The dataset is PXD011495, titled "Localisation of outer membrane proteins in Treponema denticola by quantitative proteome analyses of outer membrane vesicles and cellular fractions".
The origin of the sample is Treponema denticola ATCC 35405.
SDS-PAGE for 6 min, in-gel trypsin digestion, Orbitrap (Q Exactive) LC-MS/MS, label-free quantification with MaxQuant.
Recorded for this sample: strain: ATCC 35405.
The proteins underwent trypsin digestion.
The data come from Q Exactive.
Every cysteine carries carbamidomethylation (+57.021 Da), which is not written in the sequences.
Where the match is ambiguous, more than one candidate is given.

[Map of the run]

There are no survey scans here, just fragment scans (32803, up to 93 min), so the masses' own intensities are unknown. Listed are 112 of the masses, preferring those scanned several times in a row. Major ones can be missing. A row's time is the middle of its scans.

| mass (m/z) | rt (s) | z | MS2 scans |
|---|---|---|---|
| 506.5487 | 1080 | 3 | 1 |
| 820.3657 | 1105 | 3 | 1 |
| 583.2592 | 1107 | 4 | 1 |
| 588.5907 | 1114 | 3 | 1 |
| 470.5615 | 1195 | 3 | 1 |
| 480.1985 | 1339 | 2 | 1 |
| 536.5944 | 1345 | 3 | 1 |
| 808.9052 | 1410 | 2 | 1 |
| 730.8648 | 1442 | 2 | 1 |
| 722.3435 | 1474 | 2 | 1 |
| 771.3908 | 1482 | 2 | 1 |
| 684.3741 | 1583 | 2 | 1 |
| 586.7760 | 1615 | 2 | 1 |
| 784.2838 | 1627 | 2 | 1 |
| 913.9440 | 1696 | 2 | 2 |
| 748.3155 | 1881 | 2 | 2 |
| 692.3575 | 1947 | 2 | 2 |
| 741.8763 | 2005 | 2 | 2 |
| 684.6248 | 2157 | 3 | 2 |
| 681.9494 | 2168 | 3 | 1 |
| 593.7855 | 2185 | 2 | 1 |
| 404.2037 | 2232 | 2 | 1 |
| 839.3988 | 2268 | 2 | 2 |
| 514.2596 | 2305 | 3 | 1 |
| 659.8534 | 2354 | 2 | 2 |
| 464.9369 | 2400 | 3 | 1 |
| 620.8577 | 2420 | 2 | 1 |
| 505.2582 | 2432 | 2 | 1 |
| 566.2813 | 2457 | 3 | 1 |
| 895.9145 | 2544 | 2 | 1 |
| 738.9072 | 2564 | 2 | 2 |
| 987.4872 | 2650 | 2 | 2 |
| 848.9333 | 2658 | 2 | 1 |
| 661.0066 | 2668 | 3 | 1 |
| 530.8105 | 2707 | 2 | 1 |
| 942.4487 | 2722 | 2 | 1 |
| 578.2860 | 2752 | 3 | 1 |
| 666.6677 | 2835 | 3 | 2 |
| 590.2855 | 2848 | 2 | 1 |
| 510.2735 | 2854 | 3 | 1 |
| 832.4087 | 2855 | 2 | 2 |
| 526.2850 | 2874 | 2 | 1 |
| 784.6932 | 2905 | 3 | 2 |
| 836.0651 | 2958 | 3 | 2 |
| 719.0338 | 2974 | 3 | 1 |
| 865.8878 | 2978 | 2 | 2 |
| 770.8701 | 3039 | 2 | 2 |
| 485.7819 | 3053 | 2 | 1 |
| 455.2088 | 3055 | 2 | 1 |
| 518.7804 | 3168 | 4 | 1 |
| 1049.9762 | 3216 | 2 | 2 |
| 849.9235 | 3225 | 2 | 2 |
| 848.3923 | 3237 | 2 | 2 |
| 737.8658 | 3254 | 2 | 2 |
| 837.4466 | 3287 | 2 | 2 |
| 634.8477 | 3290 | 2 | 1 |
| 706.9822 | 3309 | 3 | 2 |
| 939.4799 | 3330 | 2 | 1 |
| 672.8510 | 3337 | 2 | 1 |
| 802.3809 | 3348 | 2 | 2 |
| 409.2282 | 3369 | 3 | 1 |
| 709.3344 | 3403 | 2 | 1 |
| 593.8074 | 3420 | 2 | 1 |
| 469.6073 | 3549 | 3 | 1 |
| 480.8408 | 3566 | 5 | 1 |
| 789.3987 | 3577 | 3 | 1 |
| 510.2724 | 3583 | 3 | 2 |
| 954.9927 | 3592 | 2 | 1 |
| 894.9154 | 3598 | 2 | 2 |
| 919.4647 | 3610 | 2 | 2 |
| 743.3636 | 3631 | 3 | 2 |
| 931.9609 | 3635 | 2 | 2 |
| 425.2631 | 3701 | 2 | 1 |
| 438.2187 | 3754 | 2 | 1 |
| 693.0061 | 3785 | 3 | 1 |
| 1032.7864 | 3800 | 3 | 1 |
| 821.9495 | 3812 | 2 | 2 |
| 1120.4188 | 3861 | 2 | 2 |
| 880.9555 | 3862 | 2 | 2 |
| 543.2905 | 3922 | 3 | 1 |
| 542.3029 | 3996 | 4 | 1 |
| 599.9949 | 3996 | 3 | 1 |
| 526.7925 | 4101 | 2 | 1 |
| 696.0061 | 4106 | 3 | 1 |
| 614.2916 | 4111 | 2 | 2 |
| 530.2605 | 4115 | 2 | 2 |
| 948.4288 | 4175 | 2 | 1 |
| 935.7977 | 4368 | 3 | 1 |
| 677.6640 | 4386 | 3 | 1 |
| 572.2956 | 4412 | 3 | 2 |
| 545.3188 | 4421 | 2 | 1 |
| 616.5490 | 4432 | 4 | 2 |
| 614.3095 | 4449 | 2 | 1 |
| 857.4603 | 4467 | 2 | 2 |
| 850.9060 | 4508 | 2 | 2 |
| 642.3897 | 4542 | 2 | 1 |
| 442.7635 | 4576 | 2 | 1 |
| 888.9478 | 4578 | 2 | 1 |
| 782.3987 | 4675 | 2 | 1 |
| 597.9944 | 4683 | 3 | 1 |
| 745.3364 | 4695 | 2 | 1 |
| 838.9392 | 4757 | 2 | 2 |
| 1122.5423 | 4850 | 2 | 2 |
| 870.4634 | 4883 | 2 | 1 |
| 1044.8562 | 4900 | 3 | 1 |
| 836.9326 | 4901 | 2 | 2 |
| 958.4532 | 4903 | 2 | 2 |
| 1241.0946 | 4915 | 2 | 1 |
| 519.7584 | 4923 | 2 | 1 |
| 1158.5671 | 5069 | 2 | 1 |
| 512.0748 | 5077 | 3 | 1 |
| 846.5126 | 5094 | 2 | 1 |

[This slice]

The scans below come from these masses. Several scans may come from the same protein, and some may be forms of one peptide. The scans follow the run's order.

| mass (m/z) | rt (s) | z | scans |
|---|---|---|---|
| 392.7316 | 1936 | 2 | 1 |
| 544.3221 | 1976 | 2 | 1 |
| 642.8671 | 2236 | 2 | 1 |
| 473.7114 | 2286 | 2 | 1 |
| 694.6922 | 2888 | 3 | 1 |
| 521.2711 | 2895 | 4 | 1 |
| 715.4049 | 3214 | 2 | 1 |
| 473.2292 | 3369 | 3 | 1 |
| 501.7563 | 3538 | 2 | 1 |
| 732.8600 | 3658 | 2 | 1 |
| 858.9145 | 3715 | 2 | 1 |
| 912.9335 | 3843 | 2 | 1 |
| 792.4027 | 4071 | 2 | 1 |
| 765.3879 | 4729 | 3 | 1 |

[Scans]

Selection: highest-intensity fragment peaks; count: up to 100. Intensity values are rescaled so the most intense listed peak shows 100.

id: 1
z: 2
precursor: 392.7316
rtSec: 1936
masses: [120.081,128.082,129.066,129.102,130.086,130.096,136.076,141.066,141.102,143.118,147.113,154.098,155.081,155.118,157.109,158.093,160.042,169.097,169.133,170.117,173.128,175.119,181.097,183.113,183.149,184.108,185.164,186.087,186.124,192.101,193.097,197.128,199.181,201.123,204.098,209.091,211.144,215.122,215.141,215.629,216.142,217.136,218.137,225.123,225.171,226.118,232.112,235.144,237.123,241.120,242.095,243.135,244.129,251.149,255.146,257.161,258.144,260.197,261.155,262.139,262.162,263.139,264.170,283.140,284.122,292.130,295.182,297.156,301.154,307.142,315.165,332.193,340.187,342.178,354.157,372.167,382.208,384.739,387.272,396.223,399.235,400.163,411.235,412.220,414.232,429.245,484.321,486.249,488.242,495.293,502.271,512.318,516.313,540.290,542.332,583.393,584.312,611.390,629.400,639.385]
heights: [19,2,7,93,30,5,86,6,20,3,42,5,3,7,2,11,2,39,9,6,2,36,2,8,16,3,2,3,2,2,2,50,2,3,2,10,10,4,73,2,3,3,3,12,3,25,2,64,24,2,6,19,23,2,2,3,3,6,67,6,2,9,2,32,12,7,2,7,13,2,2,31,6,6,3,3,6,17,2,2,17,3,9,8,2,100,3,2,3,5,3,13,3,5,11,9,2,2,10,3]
Identified fragments: y1-18 129.10, y1-17 130.09, y1 147.11, a2 215.14, a2 M+1 216.14, b2-18 225.12, b2 243.14, y2-17 244.13, y2 261.16, internal PAN 283.14, y3-17 315.17, y3 332.19, internal LPAN 396.22, y4-18 411.24, y4-17 412.22, y4 429.25, y5 542.33
Proposed peptides:
#1 ELLPANK - highly likely

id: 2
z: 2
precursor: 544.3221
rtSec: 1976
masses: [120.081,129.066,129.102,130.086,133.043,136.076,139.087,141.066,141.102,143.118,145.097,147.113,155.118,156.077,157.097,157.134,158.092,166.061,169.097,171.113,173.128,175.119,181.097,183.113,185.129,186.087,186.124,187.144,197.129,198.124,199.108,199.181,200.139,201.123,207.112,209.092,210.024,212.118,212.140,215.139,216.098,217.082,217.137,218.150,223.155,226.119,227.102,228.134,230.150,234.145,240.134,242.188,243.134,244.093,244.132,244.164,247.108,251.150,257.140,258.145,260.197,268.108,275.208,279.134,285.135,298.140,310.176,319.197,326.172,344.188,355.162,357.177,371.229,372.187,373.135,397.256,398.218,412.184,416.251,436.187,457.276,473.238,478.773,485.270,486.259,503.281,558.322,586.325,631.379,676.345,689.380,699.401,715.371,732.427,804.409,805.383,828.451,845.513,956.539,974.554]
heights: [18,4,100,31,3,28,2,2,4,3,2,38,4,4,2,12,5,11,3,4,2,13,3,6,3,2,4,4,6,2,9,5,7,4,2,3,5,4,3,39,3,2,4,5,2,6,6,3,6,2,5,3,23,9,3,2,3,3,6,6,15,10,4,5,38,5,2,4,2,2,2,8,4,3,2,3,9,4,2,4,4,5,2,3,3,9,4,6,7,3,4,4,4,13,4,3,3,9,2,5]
Identified fragments: y1-18 129.10, y1-17 130.09, y1 147.11, a2 215.14, y2-18 242.19, b2 243.13, y2 260.20, internal NEI 357.18, y3-18 371.23, internal KNE 372.19, internal ITKN 457.28, internal TKNE 473.24, y8-18^2 478.77, y4-18 485.27, y4-17 486.26, y4 503.28, y5 631.38, b6 699.40, y6 732.43, b7 828.45, y7 845.51, y8-18 956.54, y8 974.55
Proposed peptides:
#1 IEITKNEIK - almost certain

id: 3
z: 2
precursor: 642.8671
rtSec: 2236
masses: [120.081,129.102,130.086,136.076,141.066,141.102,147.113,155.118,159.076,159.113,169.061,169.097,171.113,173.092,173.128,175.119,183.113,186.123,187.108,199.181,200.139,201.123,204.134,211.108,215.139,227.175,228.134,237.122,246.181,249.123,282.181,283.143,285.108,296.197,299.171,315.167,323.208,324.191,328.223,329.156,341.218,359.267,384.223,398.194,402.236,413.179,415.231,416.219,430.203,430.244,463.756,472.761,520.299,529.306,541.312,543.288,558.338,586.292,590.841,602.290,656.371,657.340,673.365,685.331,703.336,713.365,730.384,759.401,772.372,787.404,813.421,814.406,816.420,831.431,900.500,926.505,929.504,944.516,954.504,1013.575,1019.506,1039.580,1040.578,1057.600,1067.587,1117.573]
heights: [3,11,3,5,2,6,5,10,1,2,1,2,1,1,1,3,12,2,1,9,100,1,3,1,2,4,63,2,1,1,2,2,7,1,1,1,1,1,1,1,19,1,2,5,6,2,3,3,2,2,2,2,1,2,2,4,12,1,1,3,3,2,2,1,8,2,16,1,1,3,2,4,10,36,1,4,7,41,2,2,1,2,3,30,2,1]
Identified fragments: y1-18 129.10, y1-17 130.09, internal TG-18 141.07, y1 147.11, internal TG 159.08, y2-18 186.12, y2-17 187.11, internal II-28 199.18, a2 200.14, y2 204.13, b2-17 211.11, internal LT 215.14, internal II 227.18, b2 228.13, b3-18 323.21, b3-17 324.19, internal ILT 328.22, internal GDR 329.16, b3 341.22, y4-18 384.22, y4 402.24, y8^2 416.22, internal TGDR 430.20, y9-18^2 463.76, y9^2 472.76, y10-18^2 520.30, y10^2 529.31, y5 558.34, y6 673.37, y7 730.38, y8-18 813.42, y8-17 814.41, y8 831.43, y9-18 926.51, y9 944.52, y10-18 1039.58, y10-17 1040.58, y10 1057.60
Proposed peptides:
#1 NIILTGDRPTGK - almost certain

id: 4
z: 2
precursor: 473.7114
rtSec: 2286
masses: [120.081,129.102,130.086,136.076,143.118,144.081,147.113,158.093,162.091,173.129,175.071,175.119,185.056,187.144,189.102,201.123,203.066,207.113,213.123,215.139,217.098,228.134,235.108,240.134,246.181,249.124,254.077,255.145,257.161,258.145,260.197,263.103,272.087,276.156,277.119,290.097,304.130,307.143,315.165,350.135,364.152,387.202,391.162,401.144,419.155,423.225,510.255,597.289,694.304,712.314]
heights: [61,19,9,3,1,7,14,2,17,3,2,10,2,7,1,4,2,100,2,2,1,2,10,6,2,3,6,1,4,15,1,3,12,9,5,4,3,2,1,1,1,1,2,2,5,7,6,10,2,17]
Identified fragments: imm(F) 120.08, y1-18 129.10, y1-17 130.09, y1 147.11, internal SS 175.07, internal DS-18 185.06, internal DS 203.07, a2 207.11, b2-18 217.10, b2 235.11, internal FE-28 249.12, y2-18 258.15, internal FD 263.10, internal DSS-18 272.09, y2 276.16, internal FE 277.12, internal DSS 290.10, b3 350.14, internal SFE 364.15, b4-18 419.16, y3 423.23, y4 510.26, y5 597.29, y6-18 694.30, y6 712.31
Proposed peptides:
#1 SFDSSFEK - almost certain

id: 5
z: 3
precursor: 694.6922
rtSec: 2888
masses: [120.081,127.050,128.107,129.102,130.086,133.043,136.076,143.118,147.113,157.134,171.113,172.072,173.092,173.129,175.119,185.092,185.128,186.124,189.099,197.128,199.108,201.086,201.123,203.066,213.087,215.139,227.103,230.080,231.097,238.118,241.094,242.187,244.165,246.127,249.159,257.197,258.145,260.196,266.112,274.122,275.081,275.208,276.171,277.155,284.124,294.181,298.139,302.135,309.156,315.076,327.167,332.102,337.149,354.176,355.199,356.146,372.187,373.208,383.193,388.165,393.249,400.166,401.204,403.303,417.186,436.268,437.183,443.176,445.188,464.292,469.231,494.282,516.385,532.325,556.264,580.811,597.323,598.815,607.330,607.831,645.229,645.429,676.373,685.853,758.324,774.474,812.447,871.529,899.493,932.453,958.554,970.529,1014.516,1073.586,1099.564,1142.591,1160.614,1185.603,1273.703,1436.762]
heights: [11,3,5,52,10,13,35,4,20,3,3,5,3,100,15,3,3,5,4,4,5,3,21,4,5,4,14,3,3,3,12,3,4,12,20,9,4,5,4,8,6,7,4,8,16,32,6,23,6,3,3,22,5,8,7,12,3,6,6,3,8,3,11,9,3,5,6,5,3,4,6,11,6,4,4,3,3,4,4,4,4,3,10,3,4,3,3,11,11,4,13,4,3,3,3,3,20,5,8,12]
Identified fragments: y1-18 129.10, y1-17 130.09, imm(C(cam)) 133.04, imm(Y) 136.08, y1 147.11, a2 173.13, b2 201.12, y2-18 257.20, b3 258.15, y2 275.21, internal GNC 332.10, b4-18 354.18, internal PEE 356.15, b4 372.19, internal NCI 388.17, y3 403.30, y7^2 436.27, internal CIY 437.18, internal SPEE 443.18, internal LGNC 445.19, internal PEEI 469.23, y4 516.39, y10^2 580.81, internal PEEIK 597.32, y5 645.43, y6 774.47, y7 871.53, y16-17^2 932.45, y8 958.55, y9 1073.59, y10-18 1142.59, y10 1160.61, y11 1273.70, y12 1436.76
Proposed peptides:
#1 SLGNCIYISDSPEEIKKK selected as M+1 - almost certain

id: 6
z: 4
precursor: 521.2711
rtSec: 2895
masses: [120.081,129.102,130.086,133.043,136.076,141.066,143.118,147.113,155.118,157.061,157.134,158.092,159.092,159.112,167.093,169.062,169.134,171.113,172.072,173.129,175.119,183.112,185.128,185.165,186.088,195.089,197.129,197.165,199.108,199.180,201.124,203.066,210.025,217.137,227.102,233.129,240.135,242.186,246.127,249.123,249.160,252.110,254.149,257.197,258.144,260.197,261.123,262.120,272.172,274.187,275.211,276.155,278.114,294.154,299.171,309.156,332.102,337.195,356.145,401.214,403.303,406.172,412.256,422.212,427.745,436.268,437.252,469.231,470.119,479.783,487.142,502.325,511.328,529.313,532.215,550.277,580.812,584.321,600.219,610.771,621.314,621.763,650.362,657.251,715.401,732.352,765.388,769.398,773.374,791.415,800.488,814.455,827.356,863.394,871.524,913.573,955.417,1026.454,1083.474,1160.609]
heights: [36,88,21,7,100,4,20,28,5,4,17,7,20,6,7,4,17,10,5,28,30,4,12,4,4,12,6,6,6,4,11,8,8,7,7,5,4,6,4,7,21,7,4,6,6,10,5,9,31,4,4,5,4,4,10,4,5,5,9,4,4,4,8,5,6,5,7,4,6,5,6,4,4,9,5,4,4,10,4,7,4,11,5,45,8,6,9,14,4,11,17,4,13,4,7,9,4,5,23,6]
Identified fragments: y1-18 129.10, y1-17 130.09, imm(C(cam)) 133.04, imm(Y) 136.08, y1 147.11, a2 173.13, b2-18 183.11, b2 201.12, b3-18 240.14, y2-18 257.20, b3 258.14, y2 275.21, internal GNC 332.10, internal PEE 356.15, y3 403.30, y7^2 436.27, internal PEEI 469.23, y8^2 479.78, b5 532.22, y10^2 580.81, y7 871.52, y10 1160.61
Proposed peptides:
#1 SLGNCIYISDSPEEIKKK selected as M+1 - almost certain

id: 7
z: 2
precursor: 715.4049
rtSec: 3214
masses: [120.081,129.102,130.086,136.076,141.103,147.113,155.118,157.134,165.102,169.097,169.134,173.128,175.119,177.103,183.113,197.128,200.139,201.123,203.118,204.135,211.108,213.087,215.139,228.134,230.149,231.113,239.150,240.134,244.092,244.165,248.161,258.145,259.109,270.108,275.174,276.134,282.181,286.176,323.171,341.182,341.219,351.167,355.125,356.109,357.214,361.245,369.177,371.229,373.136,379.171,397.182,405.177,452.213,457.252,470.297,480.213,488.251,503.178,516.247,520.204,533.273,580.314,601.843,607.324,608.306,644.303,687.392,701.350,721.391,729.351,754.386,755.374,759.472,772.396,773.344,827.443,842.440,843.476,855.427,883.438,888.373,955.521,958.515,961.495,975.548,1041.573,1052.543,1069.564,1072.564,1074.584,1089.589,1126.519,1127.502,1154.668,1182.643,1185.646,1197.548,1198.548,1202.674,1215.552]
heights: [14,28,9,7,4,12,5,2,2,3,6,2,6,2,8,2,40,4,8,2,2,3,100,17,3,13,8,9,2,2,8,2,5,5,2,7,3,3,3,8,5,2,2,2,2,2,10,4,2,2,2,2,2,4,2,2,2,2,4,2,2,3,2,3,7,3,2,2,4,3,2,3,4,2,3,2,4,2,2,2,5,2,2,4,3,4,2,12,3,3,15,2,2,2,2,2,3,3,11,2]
Identified fragments: y1-18 129.10, y1-17 130.09, y1 147.11, a2 200.14, b2-17 211.11, b2 228.13, y2-18 230.15, y2 248.16, b3 341.22, y3 361.25, y10^2 601.84, y6 759.47, b7 827.44, y8-17 958.52, y8 975.55, a9 1041.57, b9-17 1052.54, b9 1069.56, y9-17 1072.56, y9 1089.59, b10 1182.64, y10-17 1185.65, y10 1202.67
Proposed peptides:
#1 NLINTDRIEITK - almost certain

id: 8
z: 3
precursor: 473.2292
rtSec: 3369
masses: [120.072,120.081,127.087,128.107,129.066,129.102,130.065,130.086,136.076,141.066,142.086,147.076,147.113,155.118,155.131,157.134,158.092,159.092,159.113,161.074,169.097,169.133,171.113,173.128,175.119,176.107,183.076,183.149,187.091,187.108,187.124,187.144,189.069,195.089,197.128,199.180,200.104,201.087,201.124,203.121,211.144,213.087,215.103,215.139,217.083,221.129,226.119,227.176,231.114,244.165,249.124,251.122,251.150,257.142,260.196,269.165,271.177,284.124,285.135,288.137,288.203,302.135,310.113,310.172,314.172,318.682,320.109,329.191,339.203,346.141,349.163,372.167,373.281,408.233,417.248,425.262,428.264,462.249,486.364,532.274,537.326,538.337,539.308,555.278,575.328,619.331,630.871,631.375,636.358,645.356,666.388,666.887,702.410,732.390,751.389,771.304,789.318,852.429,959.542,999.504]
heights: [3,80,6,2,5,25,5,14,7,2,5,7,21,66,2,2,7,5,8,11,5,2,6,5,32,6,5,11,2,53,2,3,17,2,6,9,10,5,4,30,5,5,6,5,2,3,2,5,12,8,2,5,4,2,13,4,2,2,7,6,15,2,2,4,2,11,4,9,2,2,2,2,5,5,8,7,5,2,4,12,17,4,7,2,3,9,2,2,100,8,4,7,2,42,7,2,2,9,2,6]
Identified fragments: imm(F) 120.08, y1-17 158.09, y1 175.12, a2 203.12, b2 231.11, y2-17 271.18, b3 288.14, y2 288.20, y5-17^2 310.17, y5^2 318.68, internal MGM 320.11, internal PNH 349.16, y3-17 408.23, y3 425.26, internal PNHL 462.25, y4 539.31, y5-17 619.33, y5 636.36, y6 751.39, y7 852.43, y8 999.50
Proposed peptides:
#1 VMGMFTDPNHLR - almost certain

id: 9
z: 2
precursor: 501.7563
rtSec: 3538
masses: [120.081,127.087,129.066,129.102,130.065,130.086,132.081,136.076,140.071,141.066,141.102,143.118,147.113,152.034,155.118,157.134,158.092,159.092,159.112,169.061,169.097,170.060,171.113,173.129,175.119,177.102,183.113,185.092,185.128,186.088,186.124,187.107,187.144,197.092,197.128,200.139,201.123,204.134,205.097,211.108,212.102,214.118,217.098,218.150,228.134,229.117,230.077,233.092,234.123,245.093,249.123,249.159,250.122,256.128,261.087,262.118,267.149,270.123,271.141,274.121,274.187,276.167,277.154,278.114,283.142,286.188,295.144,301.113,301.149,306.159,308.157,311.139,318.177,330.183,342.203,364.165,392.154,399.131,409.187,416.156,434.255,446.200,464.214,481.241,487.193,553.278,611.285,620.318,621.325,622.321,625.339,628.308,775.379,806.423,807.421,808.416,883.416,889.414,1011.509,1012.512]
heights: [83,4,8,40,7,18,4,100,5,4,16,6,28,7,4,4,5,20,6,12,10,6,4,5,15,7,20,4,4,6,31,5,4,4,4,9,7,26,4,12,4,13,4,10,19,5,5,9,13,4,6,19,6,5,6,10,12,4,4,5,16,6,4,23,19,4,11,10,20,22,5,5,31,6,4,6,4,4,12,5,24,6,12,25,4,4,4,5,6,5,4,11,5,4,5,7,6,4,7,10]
Identified fragments: imm(F) 120.08, y1-18 129.10, y1-17 130.09, imm(Y) 136.08, y1 147.11, y2-18 186.12, y2-17 187.11, a2 200.14, y2 204.13, b2-17 211.11, b2 228.13, y3-17 301.15, y3 318.18, internal NFF 409.19, y4-17 464.21, y4 481.24, y5-17 611.29, y5 628.31, y6 775.38, y7 889.41
Proposed peptides:
#1 INFFYNGK - almost certain

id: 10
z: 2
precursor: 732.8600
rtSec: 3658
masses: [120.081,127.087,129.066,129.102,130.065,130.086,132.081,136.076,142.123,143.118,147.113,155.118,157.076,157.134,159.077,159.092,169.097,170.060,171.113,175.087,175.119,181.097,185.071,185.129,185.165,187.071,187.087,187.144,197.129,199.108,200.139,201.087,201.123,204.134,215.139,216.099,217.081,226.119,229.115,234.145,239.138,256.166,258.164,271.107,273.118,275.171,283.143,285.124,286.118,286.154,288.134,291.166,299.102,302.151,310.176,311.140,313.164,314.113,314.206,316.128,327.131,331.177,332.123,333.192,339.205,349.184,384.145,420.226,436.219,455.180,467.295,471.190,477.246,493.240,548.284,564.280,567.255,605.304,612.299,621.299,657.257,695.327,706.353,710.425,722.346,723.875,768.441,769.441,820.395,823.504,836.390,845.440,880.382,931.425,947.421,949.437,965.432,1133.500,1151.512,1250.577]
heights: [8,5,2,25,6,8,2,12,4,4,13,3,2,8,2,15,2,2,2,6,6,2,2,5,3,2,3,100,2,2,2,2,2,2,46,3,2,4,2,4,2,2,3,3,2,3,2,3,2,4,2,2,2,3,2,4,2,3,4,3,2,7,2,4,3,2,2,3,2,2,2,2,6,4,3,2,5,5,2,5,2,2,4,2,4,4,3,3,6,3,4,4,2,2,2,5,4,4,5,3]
Identified fragments: -
Proposed peptides: unknown

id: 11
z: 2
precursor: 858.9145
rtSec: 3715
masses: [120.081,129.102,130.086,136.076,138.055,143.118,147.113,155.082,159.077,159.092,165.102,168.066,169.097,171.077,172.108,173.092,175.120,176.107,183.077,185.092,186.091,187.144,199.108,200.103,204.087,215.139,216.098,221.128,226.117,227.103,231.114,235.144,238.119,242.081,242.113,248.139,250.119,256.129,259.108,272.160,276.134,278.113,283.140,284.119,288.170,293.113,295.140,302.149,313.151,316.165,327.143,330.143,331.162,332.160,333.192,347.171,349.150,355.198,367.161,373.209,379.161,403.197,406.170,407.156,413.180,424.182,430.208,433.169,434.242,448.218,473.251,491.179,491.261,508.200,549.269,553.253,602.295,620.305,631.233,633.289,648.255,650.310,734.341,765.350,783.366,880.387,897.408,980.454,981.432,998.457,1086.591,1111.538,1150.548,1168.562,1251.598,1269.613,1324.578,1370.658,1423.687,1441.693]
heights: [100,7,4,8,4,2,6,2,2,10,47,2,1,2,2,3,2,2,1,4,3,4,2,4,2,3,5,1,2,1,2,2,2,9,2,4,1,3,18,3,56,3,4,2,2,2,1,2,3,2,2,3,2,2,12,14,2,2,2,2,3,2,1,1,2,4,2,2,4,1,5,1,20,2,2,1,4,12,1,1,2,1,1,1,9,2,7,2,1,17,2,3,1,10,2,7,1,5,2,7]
Identified fragments: imm(F) 120.08, y1-18 129.10, y1-17 130.09, imm(Y) 136.08, y1 147.11, internal AT-18 155.08, internal TG 159.08, imm(W) 159.09, internal QA-28 172.11, internal AT 173.09, internal IT-28 187.14, internal QA 200.10, internal IT 215.14, internal TN 216.10, a2 248.14, internal NY-28 250.12, b2-17 259.11, internal TGI 272.16, b2 276.13, internal NY 278.11, internal YE 293.11, y2-17 316.17, b3-17 330.14, internal ATTG 331.16, y2 333.19, b3 347.17, internal TTGI 373.21, internal TNY 379.16, internal NYE 407.16, b4-18 430.21, y3 434.24, b4 448.22, y4-18 473.25, y4 491.26, internal TNYE 508.20, b5 549.27, y5-18 602.30, y5 620.31, y6-18 765.35, y6 783.37, y7-17 880.39, y7 897.41, y8-18 980.45, y8-17 981.43, y8 998.46, y9 1111.54, y10-18 1150.55, y10 1168.56, y11-18 1251.60, y11 1269.61, y12 1370.66, y13-18 1423.69, y13 1441.69
Proposed peptides:
#1 FQATTGITNYEGTWK - almost certain

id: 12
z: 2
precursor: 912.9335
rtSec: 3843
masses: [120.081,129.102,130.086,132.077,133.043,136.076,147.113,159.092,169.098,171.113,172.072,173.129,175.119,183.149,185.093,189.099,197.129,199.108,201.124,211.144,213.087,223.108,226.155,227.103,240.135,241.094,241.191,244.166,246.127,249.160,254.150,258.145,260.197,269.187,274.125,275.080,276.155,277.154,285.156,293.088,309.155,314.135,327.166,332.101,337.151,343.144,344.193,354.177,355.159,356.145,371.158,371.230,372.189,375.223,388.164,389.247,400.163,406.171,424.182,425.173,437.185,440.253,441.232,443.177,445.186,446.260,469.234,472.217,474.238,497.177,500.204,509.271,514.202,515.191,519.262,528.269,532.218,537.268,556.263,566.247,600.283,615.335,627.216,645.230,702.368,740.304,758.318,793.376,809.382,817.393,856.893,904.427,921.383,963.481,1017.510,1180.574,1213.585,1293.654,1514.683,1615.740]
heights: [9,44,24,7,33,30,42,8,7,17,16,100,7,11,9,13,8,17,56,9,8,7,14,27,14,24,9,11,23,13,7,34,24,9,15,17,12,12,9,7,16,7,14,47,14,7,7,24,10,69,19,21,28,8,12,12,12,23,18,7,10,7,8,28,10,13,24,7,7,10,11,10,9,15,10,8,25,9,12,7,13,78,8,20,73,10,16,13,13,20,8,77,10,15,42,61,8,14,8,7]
Identified fragments: y1-18 129.10, y1-17 130.09, imm(C(cam)) 133.04, imm(Y) 136.08, y1 147.11, internal LG 171.11, internal GN 172.07, a2 173.13, internal SP 185.09, internal PE-28 199.11, b2 201.12, internal PE 227.10, b3-18 240.14, internal CI-28 246.13, internal IY-28 249.16, b3 258.15, y2 260.20, internal CI 274.13, internal NC 275.08, internal IY 277.15, internal LGN 285.16, internal SPE 314.14, internal GNC 332.10, a4 344.19, b4-18 354.18, b4-17 355.16, internal PEE 356.15, y3-18 371.23, b4 372.19, internal NCI 388.16, internal CIY 437.19, internal SPEE 443.18, internal LGNC 445.19, b5-17 515.19, b5 532.22, y5 615.34, y6 702.37, y7 817.39, y8 904.43, y9 1017.51, y10 1180.57, y11 1293.65
Proposed peptides:
#1 SLGNCIYISDSPEEIK - highly likely

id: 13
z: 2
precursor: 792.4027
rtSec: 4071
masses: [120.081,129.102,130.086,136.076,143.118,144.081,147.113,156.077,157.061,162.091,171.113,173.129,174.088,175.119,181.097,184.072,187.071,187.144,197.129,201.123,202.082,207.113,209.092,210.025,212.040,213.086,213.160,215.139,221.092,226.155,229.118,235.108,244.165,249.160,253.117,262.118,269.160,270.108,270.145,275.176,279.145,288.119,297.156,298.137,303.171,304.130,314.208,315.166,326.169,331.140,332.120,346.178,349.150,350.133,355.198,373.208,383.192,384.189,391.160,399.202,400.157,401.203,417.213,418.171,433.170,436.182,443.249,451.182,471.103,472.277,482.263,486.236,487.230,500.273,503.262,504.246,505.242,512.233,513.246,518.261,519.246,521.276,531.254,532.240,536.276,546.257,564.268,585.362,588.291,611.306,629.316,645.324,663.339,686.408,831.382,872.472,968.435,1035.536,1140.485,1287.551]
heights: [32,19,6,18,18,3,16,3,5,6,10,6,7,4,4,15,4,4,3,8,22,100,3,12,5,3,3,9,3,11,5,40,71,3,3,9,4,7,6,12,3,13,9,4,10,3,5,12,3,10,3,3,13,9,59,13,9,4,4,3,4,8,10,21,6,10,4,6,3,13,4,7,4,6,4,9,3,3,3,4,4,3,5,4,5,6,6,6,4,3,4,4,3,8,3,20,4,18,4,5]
Identified fragments: imm(F) 120.08, y1-18 129.10, y1-17 130.09, imm(Y) 136.08, y1 147.11, internal SL-28 173.13, internal NS-28 174.09, internal NS-18 184.07, internal GE 187.07, internal TL-28 187.14, internal TL-18 197.13, internal SL 201.12, internal NS 202.08, a2 207.11, internal LV 213.16, internal TL 215.14, internal YG 221.09, y2-18 226.16, internal VE 229.12, b2 235.11, y2 244.17, internal FN 262.12, internal GET-18 270.11, internal GET 288.12, internal NSL-18 297.16, internal TLV 314.21, internal NSL 315.17, internal VEP 326.17, b3-18 331.14, b3 349.15, internal YGE 350.13, y3-18 355.20, y3 373.21, internal GETL 401.20, b4-18 418.17, b4 436.18, internal ETLV 443.25, internal YGET 451.18, y4 472.28, b5-18 531.25, b5-17 532.24, y5 585.36, y6 686.41, y8 872.47, y9 1035.54
Proposed peptides:
#1 SFNSLYGETLVEPK - almost certain

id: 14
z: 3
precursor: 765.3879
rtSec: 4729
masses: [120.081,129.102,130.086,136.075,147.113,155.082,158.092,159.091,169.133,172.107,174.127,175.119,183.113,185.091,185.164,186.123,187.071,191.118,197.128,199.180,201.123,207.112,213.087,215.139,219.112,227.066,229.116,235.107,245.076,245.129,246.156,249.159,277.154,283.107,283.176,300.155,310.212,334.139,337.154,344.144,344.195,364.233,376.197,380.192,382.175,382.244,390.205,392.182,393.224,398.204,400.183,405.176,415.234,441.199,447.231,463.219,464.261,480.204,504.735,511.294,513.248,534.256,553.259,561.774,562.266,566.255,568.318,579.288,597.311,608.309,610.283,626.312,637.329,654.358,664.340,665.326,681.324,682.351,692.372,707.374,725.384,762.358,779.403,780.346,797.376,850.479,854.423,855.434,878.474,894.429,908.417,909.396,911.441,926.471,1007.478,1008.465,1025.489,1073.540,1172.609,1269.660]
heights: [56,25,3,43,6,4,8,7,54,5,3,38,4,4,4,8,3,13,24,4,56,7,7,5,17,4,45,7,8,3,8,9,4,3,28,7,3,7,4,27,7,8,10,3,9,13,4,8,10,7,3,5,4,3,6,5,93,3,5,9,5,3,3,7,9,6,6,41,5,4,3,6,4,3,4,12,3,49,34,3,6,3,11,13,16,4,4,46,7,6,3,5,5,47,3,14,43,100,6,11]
Identified fragments: imm(F) 120.08, imm(Y) 136.08, internal PG 155.08, y1-17 158.09, internal PV-28 169.13, y1 175.12, internal DP-28 185.09, internal GK 186.12, internal EG 187.07, internal FA-28 191.12, internal PV 197.13, a2 201.12, internal AY-28 207.11, internal DP 213.09, internal FA 219.11, internal ED-18 227.07, b2 229.12, internal AY 235.11, internal ED 245.08, y2 246.16, internal YL-28 249.16, internal YL 277.15, internal PGK 283.18, internal LDA 300.16, internal DAF 334.14, b3 344.14, internal PVF 344.20, y3-17 376.20, internal FAY 382.18, internal PGKV 382.24, internal YLD 392.18, y3 393.22, internal DPGK 398.20, internal VEGN 400.18, internal DAFA 405.18, internal PVFA 415.23, b4 441.20, y4-17 447.23, internal AYLD 463.22, y4 464.26, b5-18 480.20, b10-17^2 504.74, b10^2 513.25, b11-17^2 553.26, b11^2 561.77, y5-17 562.27, y5 579.29, b6 626.31, y6 692.37, b7-18 707.37, b7 725.38, b8 854.42, y7 855.43, b9 911.44, y8 926.47, b10-18 1007.48, b10-17 1008.47, b10 1025.49, y9 1073.54, y10 1172.61, y11 1269.66
Proposed peptides:
#1 VEDPGKVEGNPVFAYLDAFAR - almost certain

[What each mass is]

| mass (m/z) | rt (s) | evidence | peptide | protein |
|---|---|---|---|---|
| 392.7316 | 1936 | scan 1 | ELLPANK | Tryptophan--tRNA ligase (Q73MC1) |
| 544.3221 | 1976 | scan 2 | IEITKNEIK | DUF306 domain-containing protein (Q73PZ5) |
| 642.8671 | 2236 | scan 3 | NIILTGDRPTGK | Tryptophan--tRNA ligase (Q73MC1) |
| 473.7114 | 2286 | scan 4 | SFDSSFEK | DUF306 domain-containing protein (Q73PZ5) |
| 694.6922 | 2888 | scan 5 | SLGNCIYISDSPEEIKKK selected as M+1 | Tryptophan--tRNA ligase (Q73MC1) |
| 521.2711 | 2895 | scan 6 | SLGNCIYISDSPEEIKKK selected as M+1 | Tryptophan--tRNA ligase (Q73MC1) |
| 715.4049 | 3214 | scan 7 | NLINTDRIEITK | DUF306 domain-containing protein (Q73PZ5) |
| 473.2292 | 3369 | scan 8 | VMGMFTDPNHLR | Tryptophan--tRNA ligase (Q73MC1) |
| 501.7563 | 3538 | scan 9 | INFFYNGK | DUF306 domain-containing protein (Q73PZ5) |
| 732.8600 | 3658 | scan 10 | unassigned | - |
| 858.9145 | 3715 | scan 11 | FQATTGITNYEGTWK | DUF306 domain-containing protein (Q73PZ5) |
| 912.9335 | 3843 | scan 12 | SLGNCIYISDSPEEIK | Tryptophan--tRNA ligase (Q73MC1) |
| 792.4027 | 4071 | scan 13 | SFNSLYGETLVEPK | Tryptophan--tRNA ligase (Q73MC1) |
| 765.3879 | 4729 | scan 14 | VEDPGKVEGNPVFAYLDAFAR | Tryptophan--tRNA ligase (Q73MC1) |

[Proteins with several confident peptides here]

- Scans 1, 3, 5, 6, 8, 12, 13 and 14: 7 peptides of Tryptophan--tRNA ligase (TDE_1588, Q73MC1). These scans cover residues 3-14, 176-196 and 213-263 of its 357 residues.
- Scans 2, 4, 7, 9 and 11: 5 peptides of DUF306 domain-containing protein (TDE_0649, Q73PZ5). These scans cover residues 23-45 and 71-94 of its 109 residues.